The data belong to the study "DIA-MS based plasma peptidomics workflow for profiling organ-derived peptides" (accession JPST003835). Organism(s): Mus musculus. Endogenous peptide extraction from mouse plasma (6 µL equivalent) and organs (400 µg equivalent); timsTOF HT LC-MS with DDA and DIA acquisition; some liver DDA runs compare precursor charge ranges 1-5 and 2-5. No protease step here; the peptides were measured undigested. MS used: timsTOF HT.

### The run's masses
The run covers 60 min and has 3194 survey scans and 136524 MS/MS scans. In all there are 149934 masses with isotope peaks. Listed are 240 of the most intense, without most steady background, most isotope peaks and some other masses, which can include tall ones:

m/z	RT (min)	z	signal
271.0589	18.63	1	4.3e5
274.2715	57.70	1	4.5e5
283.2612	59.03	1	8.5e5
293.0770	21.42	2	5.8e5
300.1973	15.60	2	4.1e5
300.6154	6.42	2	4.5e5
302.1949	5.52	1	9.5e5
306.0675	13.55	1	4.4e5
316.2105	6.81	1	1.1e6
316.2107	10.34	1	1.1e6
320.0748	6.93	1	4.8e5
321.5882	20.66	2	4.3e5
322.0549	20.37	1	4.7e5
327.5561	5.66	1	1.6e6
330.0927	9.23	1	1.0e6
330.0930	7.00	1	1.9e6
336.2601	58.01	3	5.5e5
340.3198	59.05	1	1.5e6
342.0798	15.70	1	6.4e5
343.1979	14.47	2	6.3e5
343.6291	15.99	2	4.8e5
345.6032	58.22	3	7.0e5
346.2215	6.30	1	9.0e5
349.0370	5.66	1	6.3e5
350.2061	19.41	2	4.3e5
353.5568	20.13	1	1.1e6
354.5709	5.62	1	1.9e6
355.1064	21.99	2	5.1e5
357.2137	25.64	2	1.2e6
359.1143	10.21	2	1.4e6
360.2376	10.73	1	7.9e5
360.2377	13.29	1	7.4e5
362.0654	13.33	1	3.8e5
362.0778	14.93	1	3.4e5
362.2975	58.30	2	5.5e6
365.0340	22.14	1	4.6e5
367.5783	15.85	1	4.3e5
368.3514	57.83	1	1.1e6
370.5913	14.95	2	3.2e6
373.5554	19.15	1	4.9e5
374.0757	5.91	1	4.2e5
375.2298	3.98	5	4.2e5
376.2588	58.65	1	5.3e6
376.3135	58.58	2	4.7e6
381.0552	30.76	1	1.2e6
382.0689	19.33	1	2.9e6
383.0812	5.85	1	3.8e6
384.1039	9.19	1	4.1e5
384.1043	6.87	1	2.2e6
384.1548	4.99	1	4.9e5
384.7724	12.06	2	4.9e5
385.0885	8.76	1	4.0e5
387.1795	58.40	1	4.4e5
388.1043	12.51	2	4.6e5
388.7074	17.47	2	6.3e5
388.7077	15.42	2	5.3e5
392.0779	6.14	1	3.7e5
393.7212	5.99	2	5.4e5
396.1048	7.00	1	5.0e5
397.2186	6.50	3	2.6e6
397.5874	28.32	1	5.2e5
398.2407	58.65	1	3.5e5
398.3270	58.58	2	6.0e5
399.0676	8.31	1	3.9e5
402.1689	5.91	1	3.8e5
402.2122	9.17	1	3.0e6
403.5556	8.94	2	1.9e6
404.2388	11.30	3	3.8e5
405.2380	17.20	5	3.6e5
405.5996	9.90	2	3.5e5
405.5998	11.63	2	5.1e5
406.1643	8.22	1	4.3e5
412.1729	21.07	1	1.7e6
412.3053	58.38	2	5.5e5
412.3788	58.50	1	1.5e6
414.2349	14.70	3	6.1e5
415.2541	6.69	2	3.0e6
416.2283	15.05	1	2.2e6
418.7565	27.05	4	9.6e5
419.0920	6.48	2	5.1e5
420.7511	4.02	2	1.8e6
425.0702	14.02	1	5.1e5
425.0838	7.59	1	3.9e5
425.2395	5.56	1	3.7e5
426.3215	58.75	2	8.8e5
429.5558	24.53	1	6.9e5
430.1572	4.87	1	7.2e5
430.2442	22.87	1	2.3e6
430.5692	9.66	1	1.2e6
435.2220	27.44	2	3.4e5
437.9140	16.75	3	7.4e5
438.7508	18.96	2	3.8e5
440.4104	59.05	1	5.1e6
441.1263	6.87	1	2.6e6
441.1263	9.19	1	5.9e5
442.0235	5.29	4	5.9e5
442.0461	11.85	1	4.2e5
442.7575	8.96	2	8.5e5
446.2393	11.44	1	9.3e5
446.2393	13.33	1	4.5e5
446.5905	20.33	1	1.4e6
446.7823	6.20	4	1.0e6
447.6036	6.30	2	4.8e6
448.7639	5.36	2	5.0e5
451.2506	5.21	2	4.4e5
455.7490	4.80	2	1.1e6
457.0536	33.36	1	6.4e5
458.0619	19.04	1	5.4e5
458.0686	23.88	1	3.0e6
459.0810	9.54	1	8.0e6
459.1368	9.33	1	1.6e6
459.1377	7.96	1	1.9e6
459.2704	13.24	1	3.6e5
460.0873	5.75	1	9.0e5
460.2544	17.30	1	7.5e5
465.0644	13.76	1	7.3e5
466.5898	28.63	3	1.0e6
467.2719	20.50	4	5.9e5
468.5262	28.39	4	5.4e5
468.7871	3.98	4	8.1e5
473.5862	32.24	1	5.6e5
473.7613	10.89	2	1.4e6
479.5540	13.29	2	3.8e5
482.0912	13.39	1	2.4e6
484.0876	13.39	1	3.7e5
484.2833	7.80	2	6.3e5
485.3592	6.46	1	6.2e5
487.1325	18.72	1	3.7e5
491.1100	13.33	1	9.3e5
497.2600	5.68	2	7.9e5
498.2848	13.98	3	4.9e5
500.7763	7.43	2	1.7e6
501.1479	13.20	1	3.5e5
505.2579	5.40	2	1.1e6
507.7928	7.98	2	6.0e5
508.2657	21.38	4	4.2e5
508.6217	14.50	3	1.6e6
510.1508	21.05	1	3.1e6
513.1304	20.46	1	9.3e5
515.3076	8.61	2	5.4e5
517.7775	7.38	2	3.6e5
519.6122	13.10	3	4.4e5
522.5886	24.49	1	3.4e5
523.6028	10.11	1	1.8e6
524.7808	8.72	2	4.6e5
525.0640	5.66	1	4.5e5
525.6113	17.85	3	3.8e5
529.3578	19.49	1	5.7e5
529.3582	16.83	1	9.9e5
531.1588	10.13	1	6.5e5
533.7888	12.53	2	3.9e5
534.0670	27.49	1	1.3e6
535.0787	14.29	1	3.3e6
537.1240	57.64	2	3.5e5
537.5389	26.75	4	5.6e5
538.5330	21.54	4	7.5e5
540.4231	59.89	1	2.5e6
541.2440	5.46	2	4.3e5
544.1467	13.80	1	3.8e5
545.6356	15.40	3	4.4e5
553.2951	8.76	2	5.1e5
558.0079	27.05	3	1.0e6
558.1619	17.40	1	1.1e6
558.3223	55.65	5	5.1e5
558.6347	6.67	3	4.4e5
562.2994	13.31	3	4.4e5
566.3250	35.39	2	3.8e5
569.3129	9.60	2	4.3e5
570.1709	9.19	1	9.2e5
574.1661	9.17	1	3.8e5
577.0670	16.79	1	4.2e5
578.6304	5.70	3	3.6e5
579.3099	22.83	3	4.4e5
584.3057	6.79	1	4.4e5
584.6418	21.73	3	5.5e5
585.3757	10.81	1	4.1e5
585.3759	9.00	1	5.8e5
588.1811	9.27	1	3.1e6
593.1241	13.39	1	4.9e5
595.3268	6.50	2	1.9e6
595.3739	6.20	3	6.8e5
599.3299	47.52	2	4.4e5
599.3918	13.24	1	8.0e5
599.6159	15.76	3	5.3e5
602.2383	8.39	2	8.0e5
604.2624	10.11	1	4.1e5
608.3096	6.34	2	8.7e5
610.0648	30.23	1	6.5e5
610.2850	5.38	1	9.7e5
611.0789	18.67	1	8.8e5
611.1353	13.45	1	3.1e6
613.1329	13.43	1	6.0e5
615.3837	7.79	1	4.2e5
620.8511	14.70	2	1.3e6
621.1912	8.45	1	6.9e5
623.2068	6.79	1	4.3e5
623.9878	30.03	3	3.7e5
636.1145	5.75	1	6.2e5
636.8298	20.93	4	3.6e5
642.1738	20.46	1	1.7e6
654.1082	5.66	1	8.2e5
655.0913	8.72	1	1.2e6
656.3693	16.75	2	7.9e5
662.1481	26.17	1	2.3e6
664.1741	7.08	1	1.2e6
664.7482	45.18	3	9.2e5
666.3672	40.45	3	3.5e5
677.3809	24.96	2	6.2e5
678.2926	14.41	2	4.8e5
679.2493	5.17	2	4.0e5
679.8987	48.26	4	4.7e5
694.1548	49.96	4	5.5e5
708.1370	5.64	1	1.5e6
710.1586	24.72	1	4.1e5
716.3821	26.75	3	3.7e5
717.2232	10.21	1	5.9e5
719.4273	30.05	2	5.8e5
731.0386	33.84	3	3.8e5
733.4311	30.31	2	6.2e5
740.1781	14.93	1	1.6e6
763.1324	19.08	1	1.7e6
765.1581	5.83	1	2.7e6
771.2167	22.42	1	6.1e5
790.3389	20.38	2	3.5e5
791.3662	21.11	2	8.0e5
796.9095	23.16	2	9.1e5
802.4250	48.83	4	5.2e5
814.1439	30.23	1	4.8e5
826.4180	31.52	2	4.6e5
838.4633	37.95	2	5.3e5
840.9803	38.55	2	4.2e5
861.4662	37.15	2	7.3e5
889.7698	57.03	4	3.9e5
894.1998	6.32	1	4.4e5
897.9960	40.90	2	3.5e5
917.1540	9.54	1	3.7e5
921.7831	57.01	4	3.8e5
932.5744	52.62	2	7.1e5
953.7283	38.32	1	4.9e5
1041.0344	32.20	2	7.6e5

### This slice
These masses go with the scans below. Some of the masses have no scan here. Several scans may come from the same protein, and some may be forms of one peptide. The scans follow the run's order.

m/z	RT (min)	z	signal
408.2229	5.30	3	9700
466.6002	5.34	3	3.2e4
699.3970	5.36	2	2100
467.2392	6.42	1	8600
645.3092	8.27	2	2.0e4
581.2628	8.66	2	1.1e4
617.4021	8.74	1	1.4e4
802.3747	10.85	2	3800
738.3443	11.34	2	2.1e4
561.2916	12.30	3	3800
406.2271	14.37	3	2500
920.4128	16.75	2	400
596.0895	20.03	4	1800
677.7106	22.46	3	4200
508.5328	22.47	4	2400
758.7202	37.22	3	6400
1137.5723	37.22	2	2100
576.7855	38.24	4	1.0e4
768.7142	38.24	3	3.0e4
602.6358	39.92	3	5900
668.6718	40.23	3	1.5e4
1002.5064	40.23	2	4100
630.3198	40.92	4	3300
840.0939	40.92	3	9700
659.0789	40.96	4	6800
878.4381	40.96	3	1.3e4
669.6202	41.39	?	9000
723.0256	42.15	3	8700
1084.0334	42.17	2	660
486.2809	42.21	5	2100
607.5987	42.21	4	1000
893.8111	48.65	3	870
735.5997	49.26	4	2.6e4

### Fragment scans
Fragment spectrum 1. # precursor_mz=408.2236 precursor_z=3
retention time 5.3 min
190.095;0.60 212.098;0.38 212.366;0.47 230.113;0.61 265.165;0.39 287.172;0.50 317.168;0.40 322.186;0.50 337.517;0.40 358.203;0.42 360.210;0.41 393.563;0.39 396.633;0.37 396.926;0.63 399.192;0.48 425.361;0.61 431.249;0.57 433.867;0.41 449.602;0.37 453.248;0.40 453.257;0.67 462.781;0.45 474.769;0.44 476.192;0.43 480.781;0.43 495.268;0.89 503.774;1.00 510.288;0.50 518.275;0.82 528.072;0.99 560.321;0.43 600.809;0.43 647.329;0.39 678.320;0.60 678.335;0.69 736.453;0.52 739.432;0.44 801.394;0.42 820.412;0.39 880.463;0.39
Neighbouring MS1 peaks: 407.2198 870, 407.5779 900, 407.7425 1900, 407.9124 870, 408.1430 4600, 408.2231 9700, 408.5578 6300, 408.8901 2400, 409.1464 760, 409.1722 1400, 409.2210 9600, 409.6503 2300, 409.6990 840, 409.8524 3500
Fragment ions:
495.268 → b5
287.172 → b3
358.203 → b4
880.463 → b8
Candidates, best first: {"SKAAHKQEPGLG": "55%"}

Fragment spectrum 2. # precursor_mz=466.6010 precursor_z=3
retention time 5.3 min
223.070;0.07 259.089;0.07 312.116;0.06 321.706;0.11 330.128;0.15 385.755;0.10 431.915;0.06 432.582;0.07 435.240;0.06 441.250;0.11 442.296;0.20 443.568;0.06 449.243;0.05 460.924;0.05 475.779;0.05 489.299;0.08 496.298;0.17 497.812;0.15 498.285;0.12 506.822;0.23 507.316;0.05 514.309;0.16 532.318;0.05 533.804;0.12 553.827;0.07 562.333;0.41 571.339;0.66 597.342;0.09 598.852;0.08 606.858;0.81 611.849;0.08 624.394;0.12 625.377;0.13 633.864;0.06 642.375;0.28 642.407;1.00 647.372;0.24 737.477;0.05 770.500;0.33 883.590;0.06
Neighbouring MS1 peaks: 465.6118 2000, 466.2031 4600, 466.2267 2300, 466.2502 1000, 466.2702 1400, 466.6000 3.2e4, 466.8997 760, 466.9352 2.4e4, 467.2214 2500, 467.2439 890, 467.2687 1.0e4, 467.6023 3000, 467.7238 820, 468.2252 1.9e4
Fragment ions:
642.407 → y5
606.858 → y10(2+)
571.339 → y9(2+)
562.333 → y9-18(2+)
770.500 → y6
642.375 → y11(2+)
506.822 → y8(2+)
442.296 → y7(2+)
496.298 → KPRN internal
330.128 → AEE internal
497.812 → y8-18(2+)
625.377 → y5-17
321.706 → y5(2+)
385.755 → y6(2+)
883.590 → y7
633.864 → y11-17(2+)
460.924 → prec-17(3+)
Candidates, best first: {"NAAEELKPRNKK": "99%"}

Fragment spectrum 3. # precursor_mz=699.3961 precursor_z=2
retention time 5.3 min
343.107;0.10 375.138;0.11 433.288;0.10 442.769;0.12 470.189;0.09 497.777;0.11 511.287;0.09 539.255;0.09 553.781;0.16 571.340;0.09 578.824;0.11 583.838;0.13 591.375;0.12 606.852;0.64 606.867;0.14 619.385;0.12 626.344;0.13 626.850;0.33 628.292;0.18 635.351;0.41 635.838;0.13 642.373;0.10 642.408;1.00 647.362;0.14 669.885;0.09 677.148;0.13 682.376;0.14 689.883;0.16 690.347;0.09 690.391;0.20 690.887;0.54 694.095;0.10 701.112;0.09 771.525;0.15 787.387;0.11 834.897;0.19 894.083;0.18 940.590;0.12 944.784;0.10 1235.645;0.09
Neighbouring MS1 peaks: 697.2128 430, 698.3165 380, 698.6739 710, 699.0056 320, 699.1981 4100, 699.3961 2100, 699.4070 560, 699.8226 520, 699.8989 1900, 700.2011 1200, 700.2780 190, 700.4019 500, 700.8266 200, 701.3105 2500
Same neutral mass as scan 2, in a different charge state and at about the same time. Shared peaks include that scan's y5, y9(2+), y10(2+) and y11(2+).
Fragment ions:
642.408 → y5
606.852 → y10(2+)
690.887 → prec-17(2+)
690.391 → prec-18(2+)
628.292 → b6
553.781 → b10-17(2+)
626.344 → b11(2+)
642.373 → y11(2+)
571.340 → y9(2+)
Candidates, best first: {"NAAEELKPRNKK": "99%"}

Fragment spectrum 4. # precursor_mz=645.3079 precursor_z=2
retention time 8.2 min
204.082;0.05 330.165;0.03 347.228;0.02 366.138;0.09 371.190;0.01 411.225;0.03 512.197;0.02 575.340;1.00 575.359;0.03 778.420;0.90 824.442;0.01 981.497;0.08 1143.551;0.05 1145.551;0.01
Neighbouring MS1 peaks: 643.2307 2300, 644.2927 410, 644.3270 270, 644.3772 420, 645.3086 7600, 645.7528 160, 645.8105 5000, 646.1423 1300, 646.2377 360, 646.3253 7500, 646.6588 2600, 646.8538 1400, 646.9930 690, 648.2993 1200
Fragment ions: no assignments
Candidates, best first: no peptide assigned

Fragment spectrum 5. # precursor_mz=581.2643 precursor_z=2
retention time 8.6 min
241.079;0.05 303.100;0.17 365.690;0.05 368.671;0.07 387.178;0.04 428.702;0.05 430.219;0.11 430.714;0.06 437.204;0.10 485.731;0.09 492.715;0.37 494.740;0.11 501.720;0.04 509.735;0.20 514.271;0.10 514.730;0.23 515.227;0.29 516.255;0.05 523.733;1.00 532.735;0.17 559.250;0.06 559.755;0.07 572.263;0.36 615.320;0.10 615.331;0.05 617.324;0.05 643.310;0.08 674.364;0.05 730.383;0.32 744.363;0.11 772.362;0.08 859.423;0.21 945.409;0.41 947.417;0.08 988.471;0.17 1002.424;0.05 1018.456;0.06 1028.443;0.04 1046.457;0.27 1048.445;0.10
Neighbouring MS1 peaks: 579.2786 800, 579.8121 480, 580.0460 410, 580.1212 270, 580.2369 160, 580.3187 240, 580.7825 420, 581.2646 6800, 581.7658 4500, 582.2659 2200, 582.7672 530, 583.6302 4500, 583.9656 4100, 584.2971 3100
Fragment ions:
523.733 → b9(2+)
945.409 → b8
572.263 → prec-18(2+)
730.383 → y7
515.227 → b9-17(2+)
1046.457 → b9
514.730 → b9-18(2+)
859.423 → y8
303.100 → b2
988.471 → y9
494.740 → y9(2+)
430.219 → y8(2+)
485.731 → y9-18(2+)
1018.456 → a9
365.690 → y7(2+)
1028.443 → b9-18
Candidates, best first: {"(+42.01)-MEEGGRDKTP": "99%"}

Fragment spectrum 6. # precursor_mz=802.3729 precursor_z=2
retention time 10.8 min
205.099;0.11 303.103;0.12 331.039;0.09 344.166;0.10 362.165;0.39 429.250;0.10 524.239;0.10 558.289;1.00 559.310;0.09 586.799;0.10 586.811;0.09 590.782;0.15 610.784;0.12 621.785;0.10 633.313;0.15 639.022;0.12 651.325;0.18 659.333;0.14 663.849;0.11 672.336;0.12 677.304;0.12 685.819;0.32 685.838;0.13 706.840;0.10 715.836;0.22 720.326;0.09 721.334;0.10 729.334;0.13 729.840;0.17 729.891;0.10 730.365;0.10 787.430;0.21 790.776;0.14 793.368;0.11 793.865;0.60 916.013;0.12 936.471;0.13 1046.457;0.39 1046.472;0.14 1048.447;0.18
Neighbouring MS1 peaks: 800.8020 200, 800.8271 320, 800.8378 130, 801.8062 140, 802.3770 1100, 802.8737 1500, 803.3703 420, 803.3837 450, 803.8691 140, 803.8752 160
Against scan 5, the neutral mass is about 442.22 Da heavier. The peaks in common include scan 5's b2 and b9. Shifted by that mass, divided by the ion's charge: that scan's y7(2+) to 586.799 (y11(2+) here), y8(2+) to 651.325 (y12(2+) here), y9(2+) to 715.836 (y13(2+) here).
Fragment ions:
558.289 → y5
793.865 → prec-17(2+)
362.165 → y3
1046.457 → b9
685.819 → b12(2+)
715.836 → y13(2+)
787.430 → y7
651.325 → y12(2+)
729.840 → b13(2+) iso1
659.333 → y6
729.334 → b13(2+)
677.304 → b12-17(2+)
303.103 → b2
793.368 → prec-18(2+)
621.785 → b11(2+)
706.840 → y13-18(2+)
586.799 → y11(2+)
720.326 → b13-18(2+)
Candidates, best first: {"(+42.01)-MEEGGRDKTPVQSQ": "99%"}

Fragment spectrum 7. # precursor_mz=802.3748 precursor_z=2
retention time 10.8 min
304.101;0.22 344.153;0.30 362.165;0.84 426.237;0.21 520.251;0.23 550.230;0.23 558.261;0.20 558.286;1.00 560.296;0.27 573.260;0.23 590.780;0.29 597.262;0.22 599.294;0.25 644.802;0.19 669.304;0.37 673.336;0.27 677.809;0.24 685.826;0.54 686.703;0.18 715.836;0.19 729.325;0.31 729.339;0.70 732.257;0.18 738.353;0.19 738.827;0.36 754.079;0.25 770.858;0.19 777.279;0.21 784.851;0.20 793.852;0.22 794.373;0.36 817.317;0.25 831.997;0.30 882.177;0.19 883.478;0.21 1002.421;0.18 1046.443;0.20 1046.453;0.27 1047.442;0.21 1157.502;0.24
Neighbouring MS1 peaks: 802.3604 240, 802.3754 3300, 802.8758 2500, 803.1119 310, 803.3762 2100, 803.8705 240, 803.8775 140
Same precursor as scan 6 and at about the same time. Shared peaks include scan 6's b9, b12(2+), b13(2+), y3, y5 and y13(2+).
Fragment ions:
558.286 → y5
362.165 → y3
729.339 → b13(2+)
685.826 → b12(2+)
344.153 → y3-18
1046.453 → b9
817.317 → b7
793.852 → prec-17(2+)
426.237 → TPVQ internal
715.836 → y13(2+)
Candidates, best first: {"(+42.01)-MEEGGRDKTPVQSQ": "90%"}

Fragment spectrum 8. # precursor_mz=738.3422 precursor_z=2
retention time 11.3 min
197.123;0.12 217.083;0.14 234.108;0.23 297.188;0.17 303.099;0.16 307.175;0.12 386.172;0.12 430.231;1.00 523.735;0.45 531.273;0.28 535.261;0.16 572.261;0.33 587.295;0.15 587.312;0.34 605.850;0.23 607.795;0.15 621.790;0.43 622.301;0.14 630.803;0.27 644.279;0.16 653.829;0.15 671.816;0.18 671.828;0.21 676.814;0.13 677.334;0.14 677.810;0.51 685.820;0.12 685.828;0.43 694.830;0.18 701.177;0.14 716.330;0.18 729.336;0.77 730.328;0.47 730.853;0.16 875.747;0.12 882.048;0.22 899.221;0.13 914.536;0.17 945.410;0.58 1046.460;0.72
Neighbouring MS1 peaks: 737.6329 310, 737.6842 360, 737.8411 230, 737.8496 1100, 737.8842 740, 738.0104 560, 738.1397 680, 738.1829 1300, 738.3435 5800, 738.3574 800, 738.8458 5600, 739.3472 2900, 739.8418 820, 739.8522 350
Against scan 6, the neutral mass is about 128.06 Da lighter. Shared peaks include scan 6's b2, b9, b11(2+) and b12(2+). Shifted by that mass, divided by the ion's charge: that scan's y3 to 234.108 (y2 here), y5 to 430.231 (y4 here), y6 to 531.273 (y5 here), y12(2+) to 587.295 (y11(2+) here).
Fragment ions:
430.231 → y4
729.336 → prec-18(2+)
1046.460 → b9
945.410 → b8
523.735 → b9(2+)
621.790 → b11(2+)
572.261 → b10(2+)
531.273 → y5
234.108 → y2
303.099 → b2
587.295 → y11(2+)
217.083 → y2-17
676.814 → b12-18(2+)
685.820 → b12(2+)
Candidates, best first: {"(+42.01)-MEEGGRDKTPVQS": "99%"}

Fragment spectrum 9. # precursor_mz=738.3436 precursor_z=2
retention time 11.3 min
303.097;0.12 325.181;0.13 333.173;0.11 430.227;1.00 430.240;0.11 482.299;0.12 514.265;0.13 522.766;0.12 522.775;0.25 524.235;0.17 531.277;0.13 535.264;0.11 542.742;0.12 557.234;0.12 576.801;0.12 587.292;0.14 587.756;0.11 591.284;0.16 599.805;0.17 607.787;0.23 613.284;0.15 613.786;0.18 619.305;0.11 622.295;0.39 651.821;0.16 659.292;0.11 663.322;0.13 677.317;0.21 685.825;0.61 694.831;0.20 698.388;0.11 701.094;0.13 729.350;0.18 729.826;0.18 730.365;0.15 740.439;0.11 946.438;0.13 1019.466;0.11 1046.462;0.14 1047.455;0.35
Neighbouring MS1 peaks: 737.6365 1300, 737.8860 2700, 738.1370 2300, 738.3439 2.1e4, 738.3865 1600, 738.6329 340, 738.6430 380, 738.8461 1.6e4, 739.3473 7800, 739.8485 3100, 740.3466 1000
Same precursor as scan 8 and at about the same time. Recurring here: that scan's b2, b9, b12(2+), y4, y5 and y11(2+).
Fragment ions:
430.227 → y4
685.825 → b12(2+)
522.775 → y10(2+)
677.317 → b12-17(2+)
613.786 → b11-17(2+) iso1
729.826 → prec-17(2+)
729.350 → prec-18(2+)
651.821 → y12(2+)
613.284 → b11-17(2+)
587.292 → y11(2+)
1046.462 → b9
514.265 → y10-17(2+)
531.277 → y5
303.097 → b2
333.173 → y3
Candidates, best first: {"(+42.01)-MEEGGRDKTPVQS": "99%"}

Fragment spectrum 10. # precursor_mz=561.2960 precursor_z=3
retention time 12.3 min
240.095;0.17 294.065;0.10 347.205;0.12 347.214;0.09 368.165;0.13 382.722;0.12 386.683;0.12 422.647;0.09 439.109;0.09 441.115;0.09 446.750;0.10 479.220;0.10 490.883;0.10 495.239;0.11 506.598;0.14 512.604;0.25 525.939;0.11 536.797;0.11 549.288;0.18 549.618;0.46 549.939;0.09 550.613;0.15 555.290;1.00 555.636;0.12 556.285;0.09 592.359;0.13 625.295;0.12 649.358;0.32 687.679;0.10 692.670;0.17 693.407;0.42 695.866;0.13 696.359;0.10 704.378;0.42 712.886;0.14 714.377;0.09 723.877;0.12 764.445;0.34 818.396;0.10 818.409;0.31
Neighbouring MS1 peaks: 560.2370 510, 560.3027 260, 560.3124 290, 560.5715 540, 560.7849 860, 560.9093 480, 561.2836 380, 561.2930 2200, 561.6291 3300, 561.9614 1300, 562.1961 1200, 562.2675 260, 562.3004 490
Fragment ions:
555.290 → prec-18(3+)
693.407 → y6
704.378 → y12-17(2+)
764.445 → y7
240.095 → b2-18
712.886 → y12(2+)
592.359 → y5
347.205 → y6(2+)
386.683 → b6-18(2+)
625.295 → b5-18
382.722 → y7(2+)
495.239 → b8(2+)
446.750 → y8(2+)
714.377 → b12-18(2+)
Candidates, best first: {"EQQKEFQATARKFA": "90%"}

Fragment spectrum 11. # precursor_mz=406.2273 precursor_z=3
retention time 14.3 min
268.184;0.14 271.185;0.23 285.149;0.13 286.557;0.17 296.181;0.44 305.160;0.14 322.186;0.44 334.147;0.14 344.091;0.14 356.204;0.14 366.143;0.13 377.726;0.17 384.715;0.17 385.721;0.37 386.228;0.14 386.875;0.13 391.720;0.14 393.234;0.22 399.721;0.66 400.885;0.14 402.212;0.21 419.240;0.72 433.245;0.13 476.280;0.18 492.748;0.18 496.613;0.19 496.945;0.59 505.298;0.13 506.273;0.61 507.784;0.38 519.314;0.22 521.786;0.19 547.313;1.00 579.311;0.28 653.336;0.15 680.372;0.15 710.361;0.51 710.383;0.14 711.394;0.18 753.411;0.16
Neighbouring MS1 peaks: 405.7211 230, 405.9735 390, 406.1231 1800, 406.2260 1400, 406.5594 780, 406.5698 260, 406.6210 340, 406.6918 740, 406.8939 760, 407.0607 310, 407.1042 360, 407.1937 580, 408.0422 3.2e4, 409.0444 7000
Fragment ions:
547.313 → b5-17
419.240 → y3
399.721 → b7(2+)
506.273 → y4
710.361 → y6
322.186 → y2
296.181 → b2-17
393.234 → b3-17
402.212 → y3-17
521.786 → b9(2+)
711.394 → b6
653.336 → y5
305.160 → y2-17
356.204 → b6(2+)
Candidates, best first: {"RRPPGFSPFR": "99%"}

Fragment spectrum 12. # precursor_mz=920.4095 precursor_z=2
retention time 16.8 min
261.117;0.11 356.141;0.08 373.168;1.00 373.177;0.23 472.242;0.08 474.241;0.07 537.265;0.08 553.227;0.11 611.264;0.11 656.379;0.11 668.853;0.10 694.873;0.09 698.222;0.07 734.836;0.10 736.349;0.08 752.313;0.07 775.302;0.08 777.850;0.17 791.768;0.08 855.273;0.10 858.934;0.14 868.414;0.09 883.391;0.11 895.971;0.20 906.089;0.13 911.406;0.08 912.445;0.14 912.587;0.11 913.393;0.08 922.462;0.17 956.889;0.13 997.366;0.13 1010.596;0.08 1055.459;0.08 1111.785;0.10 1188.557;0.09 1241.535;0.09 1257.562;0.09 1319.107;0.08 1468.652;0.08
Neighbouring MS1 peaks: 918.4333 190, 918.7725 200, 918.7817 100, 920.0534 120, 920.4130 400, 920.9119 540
Fragment ions:
373.168 → y3
611.264 → b12-18(2+)
911.406 → prec-18(2+)
356.141 → y3-17
472.242 → y4
Candidates, best first: {"(+42.01)-MDHSAEKAAANAEVPQE": "60%"}

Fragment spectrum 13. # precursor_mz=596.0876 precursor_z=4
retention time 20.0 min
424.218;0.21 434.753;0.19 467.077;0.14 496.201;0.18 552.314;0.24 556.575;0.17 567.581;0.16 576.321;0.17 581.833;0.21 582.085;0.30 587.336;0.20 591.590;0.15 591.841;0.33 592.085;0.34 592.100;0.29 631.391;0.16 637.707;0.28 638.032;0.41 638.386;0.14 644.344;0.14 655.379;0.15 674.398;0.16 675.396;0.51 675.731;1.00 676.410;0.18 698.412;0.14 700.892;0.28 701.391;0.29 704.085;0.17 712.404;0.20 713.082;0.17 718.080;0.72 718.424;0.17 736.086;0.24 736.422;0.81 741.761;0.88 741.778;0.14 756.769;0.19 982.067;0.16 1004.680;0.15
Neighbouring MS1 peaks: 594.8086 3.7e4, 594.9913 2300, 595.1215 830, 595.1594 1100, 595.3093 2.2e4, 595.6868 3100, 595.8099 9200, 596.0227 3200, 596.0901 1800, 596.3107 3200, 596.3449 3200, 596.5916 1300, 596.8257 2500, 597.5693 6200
Fragment ions:
675.731 → y16(3+) iso1
741.761 → y18(3+)
718.080 → y17(3+)
675.396 → y16(3+)
591.841 → prec-18(4+) iso1
582.085 → y19(4+) iso1
701.391 → y11(2+) iso1
700.892 → y11(2+)
637.707 → y15(3+)
552.314 → y4
424.218 → y3
581.833 → y19(4+)
434.753 → b8(2+)
556.575 → y18(4+)
591.590 → prec-18(4+)
644.344 → y10(2+)
Candidates, best first: {"GTAQIQRLIIAREHIEKYKN": "90%"}

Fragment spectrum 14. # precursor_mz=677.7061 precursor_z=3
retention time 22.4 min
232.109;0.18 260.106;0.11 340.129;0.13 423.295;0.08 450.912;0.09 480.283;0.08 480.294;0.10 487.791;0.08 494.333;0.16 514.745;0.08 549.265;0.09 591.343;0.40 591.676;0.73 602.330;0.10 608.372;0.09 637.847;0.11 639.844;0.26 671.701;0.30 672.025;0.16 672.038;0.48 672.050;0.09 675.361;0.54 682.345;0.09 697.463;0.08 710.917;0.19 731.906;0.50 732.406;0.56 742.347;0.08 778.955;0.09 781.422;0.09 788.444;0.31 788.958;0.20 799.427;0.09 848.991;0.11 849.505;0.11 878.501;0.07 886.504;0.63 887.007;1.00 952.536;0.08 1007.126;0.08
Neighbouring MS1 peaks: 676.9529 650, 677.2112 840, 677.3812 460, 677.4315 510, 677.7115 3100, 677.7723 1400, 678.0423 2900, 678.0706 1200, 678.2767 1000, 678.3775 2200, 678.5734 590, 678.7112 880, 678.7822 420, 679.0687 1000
Fragment ions:
887.007 → y16(2+) iso1
886.504 → y16(2+)
732.406 → y13(2+) iso1
675.361 → y12(2+)
731.906 → y13(2+)
672.038 → prec-18(3+) iso1
591.343 → y5-17
788.444 → y14(2+)
671.701 → prec-18(3+)
639.844 → y11(2+)
232.109 → a2
494.333 → PVILA internal
672.025 → prec-17(3+)
340.129 → b3-17
260.106 → b2
602.330 → y10-18(2+)
608.372 → y5
480.283 → y4
423.295 → PVIL internal
Candidates, best first: {"QMPVILAGNDQQKKKYLG": "90%"}

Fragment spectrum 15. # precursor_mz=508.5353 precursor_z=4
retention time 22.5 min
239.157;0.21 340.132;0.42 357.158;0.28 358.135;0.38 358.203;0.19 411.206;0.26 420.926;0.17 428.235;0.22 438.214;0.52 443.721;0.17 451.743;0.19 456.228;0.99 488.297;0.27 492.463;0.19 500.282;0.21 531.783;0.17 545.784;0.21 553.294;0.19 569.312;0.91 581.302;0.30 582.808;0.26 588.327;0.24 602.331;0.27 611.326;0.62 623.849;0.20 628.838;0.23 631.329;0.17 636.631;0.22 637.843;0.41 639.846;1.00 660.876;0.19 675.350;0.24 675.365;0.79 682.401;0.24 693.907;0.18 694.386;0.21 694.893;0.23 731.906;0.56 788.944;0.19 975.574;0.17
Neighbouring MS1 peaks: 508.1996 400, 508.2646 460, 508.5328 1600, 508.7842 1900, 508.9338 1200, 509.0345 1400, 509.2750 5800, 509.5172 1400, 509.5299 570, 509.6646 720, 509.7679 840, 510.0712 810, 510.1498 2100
The same neutral mass as scan 14, at another charge and at about the same time. Shared peaks include scan 14's y11(2+), y12(2+) and y13(2+).
Fragment ions:
639.846 → y11(2+)
456.228 → b4
569.312 → b5
675.365 → y12(2+)
611.326 → y10(2+)
731.906 → y13(2+)
438.214 → b4-18
340.132 → b3-17
358.135 → NDQ internal
357.158 → b3
602.331 → y10-18(2+)
682.401 → b6
428.235 → a4
975.574 → y8-17
631.329 → y11-17(2+)
Candidates, best first: {"QMPVILAGNDQQKKKYLG": "90%"}

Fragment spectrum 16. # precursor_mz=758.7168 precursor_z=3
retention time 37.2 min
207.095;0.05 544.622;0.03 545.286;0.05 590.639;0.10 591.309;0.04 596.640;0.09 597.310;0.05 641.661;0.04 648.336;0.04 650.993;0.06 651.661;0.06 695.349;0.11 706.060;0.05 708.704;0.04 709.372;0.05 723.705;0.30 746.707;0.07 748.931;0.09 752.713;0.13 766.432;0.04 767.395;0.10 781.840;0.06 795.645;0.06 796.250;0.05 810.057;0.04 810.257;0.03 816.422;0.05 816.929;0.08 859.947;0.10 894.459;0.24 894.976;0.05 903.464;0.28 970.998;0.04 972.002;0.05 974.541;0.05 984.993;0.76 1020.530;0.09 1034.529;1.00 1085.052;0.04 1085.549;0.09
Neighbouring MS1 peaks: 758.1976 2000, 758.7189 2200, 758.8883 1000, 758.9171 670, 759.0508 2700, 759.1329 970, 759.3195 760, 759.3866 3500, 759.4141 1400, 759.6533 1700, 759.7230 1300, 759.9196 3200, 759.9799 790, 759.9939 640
Fragment ions:
1034.529 → b17(2+)
984.993 → b16(2+)
903.464 → b15(2+)
894.459 → b15-18(2+)
752.713 → prec-18(3+)
695.349 → b5
859.947 → b14(2+)
1085.549 → b18(2+) iso1
816.929 → b13(2+) iso1
207.095 → y2
816.422 → b13(2+)
1085.052 → b18(2+)
Candidates, best first: {"IYFRDPDRNLLEVSSYVTS": "90%"}

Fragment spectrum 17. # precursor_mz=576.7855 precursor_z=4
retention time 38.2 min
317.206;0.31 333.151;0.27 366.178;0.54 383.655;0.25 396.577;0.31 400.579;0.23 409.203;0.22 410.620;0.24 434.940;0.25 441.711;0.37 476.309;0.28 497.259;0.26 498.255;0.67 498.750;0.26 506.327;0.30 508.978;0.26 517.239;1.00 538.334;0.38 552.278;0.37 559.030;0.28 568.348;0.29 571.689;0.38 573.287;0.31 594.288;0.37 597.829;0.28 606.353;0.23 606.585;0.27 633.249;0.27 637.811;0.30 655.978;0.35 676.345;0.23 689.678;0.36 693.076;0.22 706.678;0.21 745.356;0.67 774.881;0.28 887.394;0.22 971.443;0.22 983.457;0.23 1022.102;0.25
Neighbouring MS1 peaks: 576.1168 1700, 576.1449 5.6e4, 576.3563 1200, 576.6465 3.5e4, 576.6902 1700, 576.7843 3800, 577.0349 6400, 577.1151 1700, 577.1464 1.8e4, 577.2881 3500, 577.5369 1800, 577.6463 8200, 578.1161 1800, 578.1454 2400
Fragment ions:
517.239 → y4
498.255 → y8(2+)
745.356 → y6
366.178 → DLH internal
441.711 → y7(2+)
594.288 → y14(3+)
655.978 → y16(3+)
559.030 → y19(4+)
983.457 → y16(2+)
Candidates, best first: {"APAVGQFWHVTDLHLDPTYH": "90%"}

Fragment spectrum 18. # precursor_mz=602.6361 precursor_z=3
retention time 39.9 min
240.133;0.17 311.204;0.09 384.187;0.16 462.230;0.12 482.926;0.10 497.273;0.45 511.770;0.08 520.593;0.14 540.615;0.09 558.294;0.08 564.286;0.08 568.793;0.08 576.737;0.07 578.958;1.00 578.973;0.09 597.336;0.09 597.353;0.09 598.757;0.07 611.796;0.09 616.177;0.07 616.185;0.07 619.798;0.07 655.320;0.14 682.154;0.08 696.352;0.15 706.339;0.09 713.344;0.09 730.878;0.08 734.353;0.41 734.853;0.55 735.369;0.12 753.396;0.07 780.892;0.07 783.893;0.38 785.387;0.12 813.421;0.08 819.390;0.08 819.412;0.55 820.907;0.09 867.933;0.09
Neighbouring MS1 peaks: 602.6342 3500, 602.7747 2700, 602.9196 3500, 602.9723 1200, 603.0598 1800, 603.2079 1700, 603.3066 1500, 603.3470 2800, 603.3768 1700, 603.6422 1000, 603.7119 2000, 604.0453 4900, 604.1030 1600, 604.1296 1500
Fragment ions:
578.958 → y15(3+)
819.412 → y14(2+)
734.853 → y12(2+) iso1
497.273 → y4
734.353 → y12(2+)
783.893 → y13(2+)
240.133 → b3
384.187 → y3
655.320 → b12(2+)
713.344 → y6
867.933 → y15(2+)
Candidates, best first: {"APAVGQFWHVTDLHLD": "90%"}

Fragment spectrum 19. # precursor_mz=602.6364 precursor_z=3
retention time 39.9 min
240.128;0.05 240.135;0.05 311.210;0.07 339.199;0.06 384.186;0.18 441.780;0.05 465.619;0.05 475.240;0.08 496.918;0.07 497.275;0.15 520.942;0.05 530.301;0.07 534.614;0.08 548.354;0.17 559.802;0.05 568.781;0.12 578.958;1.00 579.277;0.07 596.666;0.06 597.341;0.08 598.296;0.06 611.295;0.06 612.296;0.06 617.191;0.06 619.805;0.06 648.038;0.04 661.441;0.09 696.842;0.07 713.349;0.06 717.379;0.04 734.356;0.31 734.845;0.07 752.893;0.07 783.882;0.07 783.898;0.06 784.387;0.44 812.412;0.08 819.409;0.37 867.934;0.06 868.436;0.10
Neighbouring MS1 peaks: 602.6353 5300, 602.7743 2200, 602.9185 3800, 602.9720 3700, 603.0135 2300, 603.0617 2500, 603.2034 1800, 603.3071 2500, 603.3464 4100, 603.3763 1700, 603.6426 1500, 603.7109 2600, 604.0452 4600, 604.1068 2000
Same precursor as scan 18 and at about the same time. Recurring here: that scan's y3, y4, y6, y12(2+), y13(2+), y14(2+), y15(2+) and y15(3+).
Fragment ions:
578.958 → y15(3+)
819.409 → y14(2+)
734.356 → y12(2+)
384.186 → y3
497.275 → y4
868.436 → y15(2+) iso1
475.240 → y8(2+)
812.412 → y7
696.842 → y11-18(2+)
311.210 → a4
783.882 → y13(2+)
612.296 → y5
339.199 → b4
867.934 → y15(2+)
713.349 → y6
240.135 → b3
Candidates, best first: {"APAVGQFWHVTDLHLD": "99%"}

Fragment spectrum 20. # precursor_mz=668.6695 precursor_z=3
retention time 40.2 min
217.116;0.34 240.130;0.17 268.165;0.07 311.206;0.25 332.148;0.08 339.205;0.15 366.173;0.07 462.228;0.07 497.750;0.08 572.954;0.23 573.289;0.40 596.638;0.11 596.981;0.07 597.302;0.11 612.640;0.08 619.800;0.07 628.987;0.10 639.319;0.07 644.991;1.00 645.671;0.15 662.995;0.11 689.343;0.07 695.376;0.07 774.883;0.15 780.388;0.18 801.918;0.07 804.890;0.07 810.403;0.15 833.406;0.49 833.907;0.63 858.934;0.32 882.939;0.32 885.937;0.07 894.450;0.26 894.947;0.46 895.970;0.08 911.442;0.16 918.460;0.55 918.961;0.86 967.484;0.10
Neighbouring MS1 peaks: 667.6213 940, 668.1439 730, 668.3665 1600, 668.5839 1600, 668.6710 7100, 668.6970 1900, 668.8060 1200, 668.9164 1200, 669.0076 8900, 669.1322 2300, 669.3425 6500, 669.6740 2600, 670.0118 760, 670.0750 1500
Against scan 19, this peptide measures about 198.10 Da heavier. The peaks in common include that scan's b3 and b4. Shifted by that mass, divided by the ion's charge: that scan's y4 to 695.376 (y6 here), y5 to 810.403 (y7 here), y6 to 911.442 (y8 here), y12(2+) to 833.406 (y14(2+) here), y13(2+) to 882.939 (y15(2+) here).
Fragment ions:
644.991 → y17(3+)
918.961 → y16(2+) iso1
833.907 → y14(2+) iso1
918.460 → y16(2+)
833.406 → y14(2+)
894.947 → b16(2+) iso1
217.116 → y2
882.939 → y15(2+)
894.450 → b16(2+)
311.206 → a4
780.388 → b14(2+)
240.130 → b3
911.442 → y8
810.403 → y7
339.205 → b4
662.995 → prec-17(3+)
497.750 → b9(2+)
332.148 → y3
612.640 → y16(3+)
268.165 → PAV internal
695.376 → y6
804.890 → y13(2+)
885.937 → b16-17(2+)
Candidates, best first: {"APAVGQFWHVTDLHLDPT": "99%"}

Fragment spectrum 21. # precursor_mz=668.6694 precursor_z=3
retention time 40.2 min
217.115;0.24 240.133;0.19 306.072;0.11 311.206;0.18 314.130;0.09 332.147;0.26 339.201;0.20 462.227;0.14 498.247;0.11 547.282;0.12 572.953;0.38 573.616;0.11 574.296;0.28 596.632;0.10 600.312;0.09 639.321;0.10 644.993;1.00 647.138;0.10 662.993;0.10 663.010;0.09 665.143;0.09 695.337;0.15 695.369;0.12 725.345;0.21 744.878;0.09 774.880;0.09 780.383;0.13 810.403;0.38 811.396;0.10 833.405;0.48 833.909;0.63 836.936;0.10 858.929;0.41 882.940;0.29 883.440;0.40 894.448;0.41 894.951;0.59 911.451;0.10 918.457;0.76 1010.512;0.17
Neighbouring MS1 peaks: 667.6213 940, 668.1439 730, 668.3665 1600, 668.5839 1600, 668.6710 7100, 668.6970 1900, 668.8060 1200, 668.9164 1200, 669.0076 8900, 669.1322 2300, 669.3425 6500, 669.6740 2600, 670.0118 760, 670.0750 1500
Same precursor as scan 20 and at about the same time. Recurring here: that scan's y3, y6, y7, y8, y14(2+), y15(2+), y16(2+) and y17(3+).
Fragment ions:
644.993 → y17(3+)
918.457 → y16(2+)
833.909 → y14(2+) iso1
894.951 → b16(2+) iso1
833.405 → y14(2+)
894.448 → b16(2+)
883.440 → y15(2+) iso1
810.403 → y7
882.940 → y15(2+)
574.296 → y10(2+)
332.147 → y3
217.115 → y2
339.201 → b4
240.133 → b3
311.206 → a4
1010.512 → y9
780.383 → b14(2+)
695.369 → y6
547.282 → b10(2+)
662.993 → prec-17(3+)
911.451 → y8
836.936 → b15(2+)
314.130 → y3-18
600.312 → PAVGQF internal
Candidates, best first: {"APAVGQFWHVTDLHLDPT": "99%"}

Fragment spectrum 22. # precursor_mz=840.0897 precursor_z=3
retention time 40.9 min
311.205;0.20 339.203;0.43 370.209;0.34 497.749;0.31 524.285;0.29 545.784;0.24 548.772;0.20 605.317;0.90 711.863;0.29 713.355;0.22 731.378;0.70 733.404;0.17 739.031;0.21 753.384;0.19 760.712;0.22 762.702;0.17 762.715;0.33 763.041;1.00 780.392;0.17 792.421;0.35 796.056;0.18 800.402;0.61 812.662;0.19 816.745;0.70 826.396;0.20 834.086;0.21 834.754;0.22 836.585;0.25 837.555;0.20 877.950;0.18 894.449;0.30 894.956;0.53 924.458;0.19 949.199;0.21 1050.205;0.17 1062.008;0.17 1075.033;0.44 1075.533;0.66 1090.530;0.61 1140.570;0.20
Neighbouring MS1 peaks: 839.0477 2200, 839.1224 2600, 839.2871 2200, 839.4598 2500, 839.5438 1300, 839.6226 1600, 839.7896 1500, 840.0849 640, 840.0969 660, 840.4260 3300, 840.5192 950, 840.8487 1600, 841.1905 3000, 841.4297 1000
Compared with scan 17, this peptide measures about 214.13 Da heavier. Shifted by that mass, divided by the ion's charge: scan 17's y4 to 731.378 (y6 here), y7(2+) to 548.772 (y9(2+) here), y8(2+) to 605.317 (y10(2+) here), y16(2+) to 1090.530 (y18(2+) here).
Fragment ions:
605.317 → y10(2+)
731.378 → y6
1075.533 → b19(2+) iso1
1090.530 → y18(2+)
894.956 → b16(2+) iso1
1075.033 → b19(2+)
339.203 → b4
370.209 → y3
497.749 → b9(2+)
894.449 → b16(2+)
711.863 → b13(2+)
524.285 → b6
713.355 → y12(2+)
834.086 → prec-18(3+)
548.772 → y9(2+)
924.458 → y15(2+)
780.392 → b14(2+)
Candidates, best first: {"APAVGQFWHVTDLHLDPTYHIT": "99%"}

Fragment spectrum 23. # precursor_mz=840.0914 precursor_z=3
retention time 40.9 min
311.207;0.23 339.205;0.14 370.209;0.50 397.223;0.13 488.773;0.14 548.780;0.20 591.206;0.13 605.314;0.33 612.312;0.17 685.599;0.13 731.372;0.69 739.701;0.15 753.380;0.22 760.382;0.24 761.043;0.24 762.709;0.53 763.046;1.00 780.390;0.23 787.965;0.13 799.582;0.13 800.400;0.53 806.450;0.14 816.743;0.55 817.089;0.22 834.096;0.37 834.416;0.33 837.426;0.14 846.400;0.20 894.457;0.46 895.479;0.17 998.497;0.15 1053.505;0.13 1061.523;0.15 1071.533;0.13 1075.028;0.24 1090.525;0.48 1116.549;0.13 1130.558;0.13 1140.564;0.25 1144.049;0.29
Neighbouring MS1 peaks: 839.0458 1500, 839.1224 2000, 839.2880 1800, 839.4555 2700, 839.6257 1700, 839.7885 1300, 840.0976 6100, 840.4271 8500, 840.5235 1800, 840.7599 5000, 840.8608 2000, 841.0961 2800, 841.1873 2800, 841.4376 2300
The same precursor as scan 22 and at about the same time. Shared peaks include that scan's b14(2+), b16(2+), b19(2+), y3, y6, y9(2+), y10(2+) and y18(2+).
Fragment ions:
731.372 → y6
370.209 → y3
1090.525 → y18(2+)
894.457 → b16(2+)
834.096 → prec-18(3+)
834.416 → prec-17(3+)
605.314 → y10(2+)
1075.028 → b19(2+)
760.382 → y19(3+)
780.390 → b14(2+)
311.207 → a4
846.400 → y7
548.780 → y9(2+)
612.312 → PTYHI internal
339.205 → b4
1053.505 → y17-17(2+)
Candidates, best first: {"APAVGQFWHVTDLHLDPTYHIT": "90%"}

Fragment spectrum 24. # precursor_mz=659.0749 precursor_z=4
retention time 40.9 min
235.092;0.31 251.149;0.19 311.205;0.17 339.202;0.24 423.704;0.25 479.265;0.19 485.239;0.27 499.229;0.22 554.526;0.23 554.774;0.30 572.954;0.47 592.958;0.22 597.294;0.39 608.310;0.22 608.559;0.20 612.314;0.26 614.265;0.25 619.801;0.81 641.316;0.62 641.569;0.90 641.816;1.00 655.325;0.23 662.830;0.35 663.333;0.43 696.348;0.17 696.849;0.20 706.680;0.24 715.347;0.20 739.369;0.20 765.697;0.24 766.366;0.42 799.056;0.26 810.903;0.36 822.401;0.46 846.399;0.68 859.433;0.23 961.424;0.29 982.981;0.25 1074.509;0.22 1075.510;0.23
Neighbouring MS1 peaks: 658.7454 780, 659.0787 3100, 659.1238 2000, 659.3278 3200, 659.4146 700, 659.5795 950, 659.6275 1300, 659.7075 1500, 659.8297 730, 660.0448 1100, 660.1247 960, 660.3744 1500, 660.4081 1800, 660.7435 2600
Relative to scan 23, this peptide measures about 115.02 Da heavier. Shared peaks include scan 23's b4. Moved by the same mass, divided by the ion's charge: that scan's y3 to 485.239 (y4 here), y6 to 846.399 (y7 here), y7 to 961.424 (y8 here), y10(2+) to 662.830 (y11(2+) here).
Fragment ions:
641.816 → y22(4+) iso2
641.569 → y22(4+) iso1
846.399 → y7
641.316 → y22(4+)
822.401 → y21(3+)
663.333 → y11(2+) iso1
662.830 → y11(2+)
235.092 → y2
961.424 → y8
485.239 → y4
612.314 → PTYHI internal
423.704 → y7(2+)
339.202 → b4
765.697 → y19(3+)
655.325 → b12(2+)
1075.510 → y9 iso1
592.958 → y15(3+)
1074.509 → y9
499.229 → PTYH internal
479.265 → DLHL internal
311.205 → a4
Candidates, best first: {"APAVGQFWHVTDLHLDPTYHITD": "90%"}

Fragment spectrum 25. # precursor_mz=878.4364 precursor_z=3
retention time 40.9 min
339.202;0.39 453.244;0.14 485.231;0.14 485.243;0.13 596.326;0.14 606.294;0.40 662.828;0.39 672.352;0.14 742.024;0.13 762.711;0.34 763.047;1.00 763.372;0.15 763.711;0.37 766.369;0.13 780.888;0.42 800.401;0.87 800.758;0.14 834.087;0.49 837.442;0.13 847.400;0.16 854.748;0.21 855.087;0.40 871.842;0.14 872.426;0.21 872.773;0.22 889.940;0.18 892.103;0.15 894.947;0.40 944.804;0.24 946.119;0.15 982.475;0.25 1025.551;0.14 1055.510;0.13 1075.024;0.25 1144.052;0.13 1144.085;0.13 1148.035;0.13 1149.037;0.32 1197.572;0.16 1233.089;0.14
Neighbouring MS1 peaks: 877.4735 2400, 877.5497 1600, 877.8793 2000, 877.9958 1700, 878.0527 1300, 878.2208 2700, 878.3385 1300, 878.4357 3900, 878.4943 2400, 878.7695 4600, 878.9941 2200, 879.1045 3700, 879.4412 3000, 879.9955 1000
The same neutral mass as scan 24, in a different charge state and at about the same time. The peaks in common include scan 24's b4, y4 and y11(2+).
Fragment ions:
855.087 → y22(3+) iso1
606.294 → y10(2+)
339.202 → b4
662.828 → y11(2+)
1075.024 → b19(2+)
854.748 → y22(3+)
872.426 → prec-18(3+)
1197.572 → y20(2+)
485.231 → y4
1233.089 → y21(2+)
453.244 → PAVGQ internal
1148.035 → y19(2+)
1055.510 → y17(2+)
Candidates, best first: {"APAVGQFWHVTDLHLDPTYHITD": "90%"}

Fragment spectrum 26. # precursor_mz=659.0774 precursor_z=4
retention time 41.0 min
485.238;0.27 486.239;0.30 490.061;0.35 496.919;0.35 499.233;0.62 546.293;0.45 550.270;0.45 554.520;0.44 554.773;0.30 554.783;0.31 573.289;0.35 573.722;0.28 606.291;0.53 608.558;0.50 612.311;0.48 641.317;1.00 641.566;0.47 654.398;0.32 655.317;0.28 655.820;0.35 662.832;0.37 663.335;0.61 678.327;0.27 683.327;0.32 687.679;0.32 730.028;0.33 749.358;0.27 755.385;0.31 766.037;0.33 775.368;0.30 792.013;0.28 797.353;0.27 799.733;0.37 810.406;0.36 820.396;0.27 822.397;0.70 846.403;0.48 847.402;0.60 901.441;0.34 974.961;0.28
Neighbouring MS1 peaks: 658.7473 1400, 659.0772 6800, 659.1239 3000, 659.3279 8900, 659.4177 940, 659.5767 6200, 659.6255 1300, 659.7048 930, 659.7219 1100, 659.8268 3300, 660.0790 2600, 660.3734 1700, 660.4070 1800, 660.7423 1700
The same neutral mass as scan 25, in a different charge state and at about the same time. The peaks in common include scan 25's y4, y10(2+) and y11(2+).
Fragment ions:
641.317 → y22(4+)
822.397 → y21(3+)
606.291 → y10(2+)
846.403 → y7
641.566 → y22(4+) iso1
662.832 → y11(2+)
655.820 → b12(2+) iso1
655.317 → b12(2+)
820.396 → y14(2+)
485.238 → y4
749.358 → y6
Candidates, best first: {"APAVGQFWHVTDLHLDPTYHITD": "90%"}

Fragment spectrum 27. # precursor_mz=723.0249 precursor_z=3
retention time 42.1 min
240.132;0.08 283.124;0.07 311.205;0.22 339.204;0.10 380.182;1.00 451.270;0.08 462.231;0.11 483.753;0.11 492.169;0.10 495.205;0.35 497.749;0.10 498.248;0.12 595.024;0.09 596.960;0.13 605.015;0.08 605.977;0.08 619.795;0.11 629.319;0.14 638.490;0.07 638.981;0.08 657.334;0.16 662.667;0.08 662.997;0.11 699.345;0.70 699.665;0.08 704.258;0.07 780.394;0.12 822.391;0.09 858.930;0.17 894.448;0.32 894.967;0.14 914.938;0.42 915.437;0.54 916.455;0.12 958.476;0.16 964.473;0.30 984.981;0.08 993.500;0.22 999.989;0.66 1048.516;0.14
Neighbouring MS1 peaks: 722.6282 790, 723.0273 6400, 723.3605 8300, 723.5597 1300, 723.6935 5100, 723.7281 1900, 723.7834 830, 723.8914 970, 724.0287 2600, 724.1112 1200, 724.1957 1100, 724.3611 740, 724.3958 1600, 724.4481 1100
Against scan 20, this peptide measures about 163.07 Da heavier. Recurring here: scan 20's b3, b4, b9(2+), b14(2+) and b16(2+). Moved by the same mass, divided by the ion's charge: scan 20's y2 to 380.182 (y3 here), y3 to 495.205 (y4 here), y14(2+) to 914.938 (y15(2+) here), y15(2+) to 964.473 (y16(2+) here), y16(2+) to 999.989 (y17(2+) here).
Fragment ions:
380.182 → y3
699.345 → y18(3+)
999.989 → y17(2+)
915.437 → y15(2+) iso1
914.938 → y15(2+)
495.205 → y4
894.448 → b16(2+)
964.473 → y16(2+)
993.500 → b18(2+)
1048.516 → y18(2+)
498.248 → b9(2+) iso1
780.394 → b14(2+)
497.749 → b9(2+)
339.204 → b4
822.391 → y13(2+)
240.132 → b3
984.981 → b18-17(2+)
283.124 → y2
Candidates, best first: {"APAVGQFWHVTDLHLDPTY": "99%"}

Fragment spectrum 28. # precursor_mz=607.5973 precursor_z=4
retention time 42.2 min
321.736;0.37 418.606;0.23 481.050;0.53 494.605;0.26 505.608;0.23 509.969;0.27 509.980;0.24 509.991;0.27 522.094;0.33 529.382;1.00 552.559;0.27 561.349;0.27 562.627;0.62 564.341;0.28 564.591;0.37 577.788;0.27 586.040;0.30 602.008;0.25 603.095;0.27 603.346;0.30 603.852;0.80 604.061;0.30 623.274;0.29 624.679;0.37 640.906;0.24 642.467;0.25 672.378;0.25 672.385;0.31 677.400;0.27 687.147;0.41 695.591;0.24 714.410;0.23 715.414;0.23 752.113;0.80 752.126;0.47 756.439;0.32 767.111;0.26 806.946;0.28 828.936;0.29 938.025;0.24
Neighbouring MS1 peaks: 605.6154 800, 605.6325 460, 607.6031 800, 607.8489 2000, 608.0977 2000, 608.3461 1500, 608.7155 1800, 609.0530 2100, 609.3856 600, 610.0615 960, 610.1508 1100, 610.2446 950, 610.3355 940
Fragment ions:
529.382 → y4
752.113 → y18(3+)
321.736 → y5(2+)
603.346 → prec-17(4+)
603.095 → prec-18(4+)
642.467 → y5
509.980 → y12(3+)
714.410 → y17(3+)
Candidates, best first: {"(+42.01)-MLSRLQELRKEEETLLRLK": "90%"}

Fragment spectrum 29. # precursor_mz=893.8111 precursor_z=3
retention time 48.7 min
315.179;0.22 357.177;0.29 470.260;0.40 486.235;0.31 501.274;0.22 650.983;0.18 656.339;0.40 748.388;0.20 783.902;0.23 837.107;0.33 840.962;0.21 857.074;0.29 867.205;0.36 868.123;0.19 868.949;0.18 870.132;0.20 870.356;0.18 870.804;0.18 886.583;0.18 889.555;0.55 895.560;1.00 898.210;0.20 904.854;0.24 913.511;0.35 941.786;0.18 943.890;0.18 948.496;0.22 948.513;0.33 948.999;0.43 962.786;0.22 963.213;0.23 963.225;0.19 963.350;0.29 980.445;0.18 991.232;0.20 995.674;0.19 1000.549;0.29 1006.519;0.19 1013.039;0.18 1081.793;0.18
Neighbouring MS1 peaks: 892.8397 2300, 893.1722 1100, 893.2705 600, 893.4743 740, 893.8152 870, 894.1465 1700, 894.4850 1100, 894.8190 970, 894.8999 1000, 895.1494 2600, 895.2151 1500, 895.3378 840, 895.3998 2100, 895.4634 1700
Fragment ions:
948.999 → y17(2+) iso1
656.339 → b6
470.260 → b5
913.511 → y8
837.107 → y22(3+)
486.235 → ADLW internal
357.177 → b4
1000.549 → y9
783.902 → b14(2+)
948.496 → y17(2+)
870.132 → y23(3+)
748.388 → b13(2+)
Candidates, best first: {"AVADLWKPWLGEEAISTLKKGGFY": "90%"}

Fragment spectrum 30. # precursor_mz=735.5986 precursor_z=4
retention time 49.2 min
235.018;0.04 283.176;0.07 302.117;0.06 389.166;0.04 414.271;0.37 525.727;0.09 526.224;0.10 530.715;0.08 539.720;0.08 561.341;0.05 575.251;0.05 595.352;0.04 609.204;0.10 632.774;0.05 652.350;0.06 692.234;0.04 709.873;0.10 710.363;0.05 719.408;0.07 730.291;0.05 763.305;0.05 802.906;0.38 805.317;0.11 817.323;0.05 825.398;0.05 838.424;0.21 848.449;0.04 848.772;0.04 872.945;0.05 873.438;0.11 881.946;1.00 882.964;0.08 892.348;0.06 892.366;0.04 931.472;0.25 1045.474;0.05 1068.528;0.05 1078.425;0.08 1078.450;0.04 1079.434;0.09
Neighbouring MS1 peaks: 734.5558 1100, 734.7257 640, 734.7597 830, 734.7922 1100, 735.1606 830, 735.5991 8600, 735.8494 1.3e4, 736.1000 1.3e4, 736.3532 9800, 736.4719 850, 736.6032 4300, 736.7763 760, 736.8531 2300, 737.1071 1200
Fragment ions: no assignments
Candidates, best first: unassigned

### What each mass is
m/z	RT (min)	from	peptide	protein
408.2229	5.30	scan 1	SKAAHKQEPGLG (uncertain)	Acadm, if the peptide is right
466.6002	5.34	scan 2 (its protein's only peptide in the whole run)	NAAEELKPRNKK	Rae1 (rests on one peptide)
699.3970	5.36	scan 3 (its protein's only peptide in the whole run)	NAAEELKPRNKK	Rae1 (rests on one peptide)
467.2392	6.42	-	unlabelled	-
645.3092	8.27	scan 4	unlabelled	-
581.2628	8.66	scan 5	(+42.01)-MEEGGRDKTP	Psmd2
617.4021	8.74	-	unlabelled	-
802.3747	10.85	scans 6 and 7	(+42.01)-MEEGGRDKTPVQSQ	Psmd2
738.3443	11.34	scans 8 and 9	(+42.01)-MEEGGRDKTPVQS	Psmd2
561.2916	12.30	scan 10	EQQKEFQATARKFA	Acadm
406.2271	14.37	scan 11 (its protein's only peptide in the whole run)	RRPPGFSPFR	Kng1 (rests on one peptide)
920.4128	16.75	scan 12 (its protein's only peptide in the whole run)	(+42.01)-MDHSAEKAAANAEVPQE (uncertain)	Slc51b, if the peptide is right (rests on one peptide)
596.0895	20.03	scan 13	GTAQIQRLIIAREHIEKYKN	Acadm
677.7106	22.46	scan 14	QMPVILAGNDQQKKKYLG	Acadm
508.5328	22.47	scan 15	QMPVILAGNDQQKKKYLG	Acadm
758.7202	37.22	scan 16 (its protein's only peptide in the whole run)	IYFRDPDRNLLEVSSYVTS	Glod5 (rests on one peptide)
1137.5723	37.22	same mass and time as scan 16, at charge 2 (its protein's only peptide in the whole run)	IYFRDPDRNLLEVSSYVTS	Glod5 (rests on one peptide)
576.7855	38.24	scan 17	APAVGQFWHVTDLHLDPTYH	Smpdl3a
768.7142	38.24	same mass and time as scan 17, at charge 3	APAVGQFWHVTDLHLDPTYH	Smpdl3a
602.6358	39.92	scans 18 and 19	APAVGQFWHVTDLHLD	Smpdl3a
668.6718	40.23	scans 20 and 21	APAVGQFWHVTDLHLDPT	Smpdl3a
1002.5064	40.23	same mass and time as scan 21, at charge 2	APAVGQFWHVTDLHLDPT	Smpdl3a
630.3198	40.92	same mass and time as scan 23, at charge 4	APAVGQFWHVTDLHLDPTYHIT	Smpdl3a
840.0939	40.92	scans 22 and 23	APAVGQFWHVTDLHLDPTYHIT	Smpdl3a
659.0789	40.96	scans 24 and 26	APAVGQFWHVTDLHLDPTYHITD	Smpdl3a
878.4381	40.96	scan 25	APAVGQFWHVTDLHLDPTYHITD	Smpdl3a
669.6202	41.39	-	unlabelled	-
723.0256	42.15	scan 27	APAVGQFWHVTDLHLDPTY	Smpdl3a
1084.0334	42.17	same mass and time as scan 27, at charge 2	APAVGQFWHVTDLHLDPTY	Smpdl3a
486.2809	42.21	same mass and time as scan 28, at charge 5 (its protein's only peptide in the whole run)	(+42.01)-MLSRLQELRKEEETLLRLK	Snapc5 (rests on one peptide)
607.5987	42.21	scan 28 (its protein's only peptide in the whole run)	(+42.01)-MLSRLQELRKEEETLLRLK	Snapc5 (rests on one peptide)
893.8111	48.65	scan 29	AVADLWKPWLGEEAISTLKKGGFY	Smpdl3a
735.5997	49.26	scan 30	unlabelled	-

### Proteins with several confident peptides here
- Scans 5, 6, 7, 8 and 9: 3 peptides of 26S proteasome non-ATPase regulatory subunit 2 (Psmd2, Q8VDM4). These scans cover residues 1-14 of its 908 residues.
- Scans 10, 13, 14 and 15: 3 peptides of Medium-chain specific acyl-CoA dehydrogenase, mitochondrial (Acadm, P45952). These scans cover residues 43-56, 130-147 and 402-421 of its 421 residues. Scan 1 may belong here too.
- Scans 17, 18, 19, 20, 21, 22, 23, 24, 25, 26, 27 and 29: 7 peptides of Cyclic GMP-AMP phosphodiesterase SMPDL3A (Smpdl3a, P70158). These scans cover residues 31-53 and 167-190 of its 445 residues.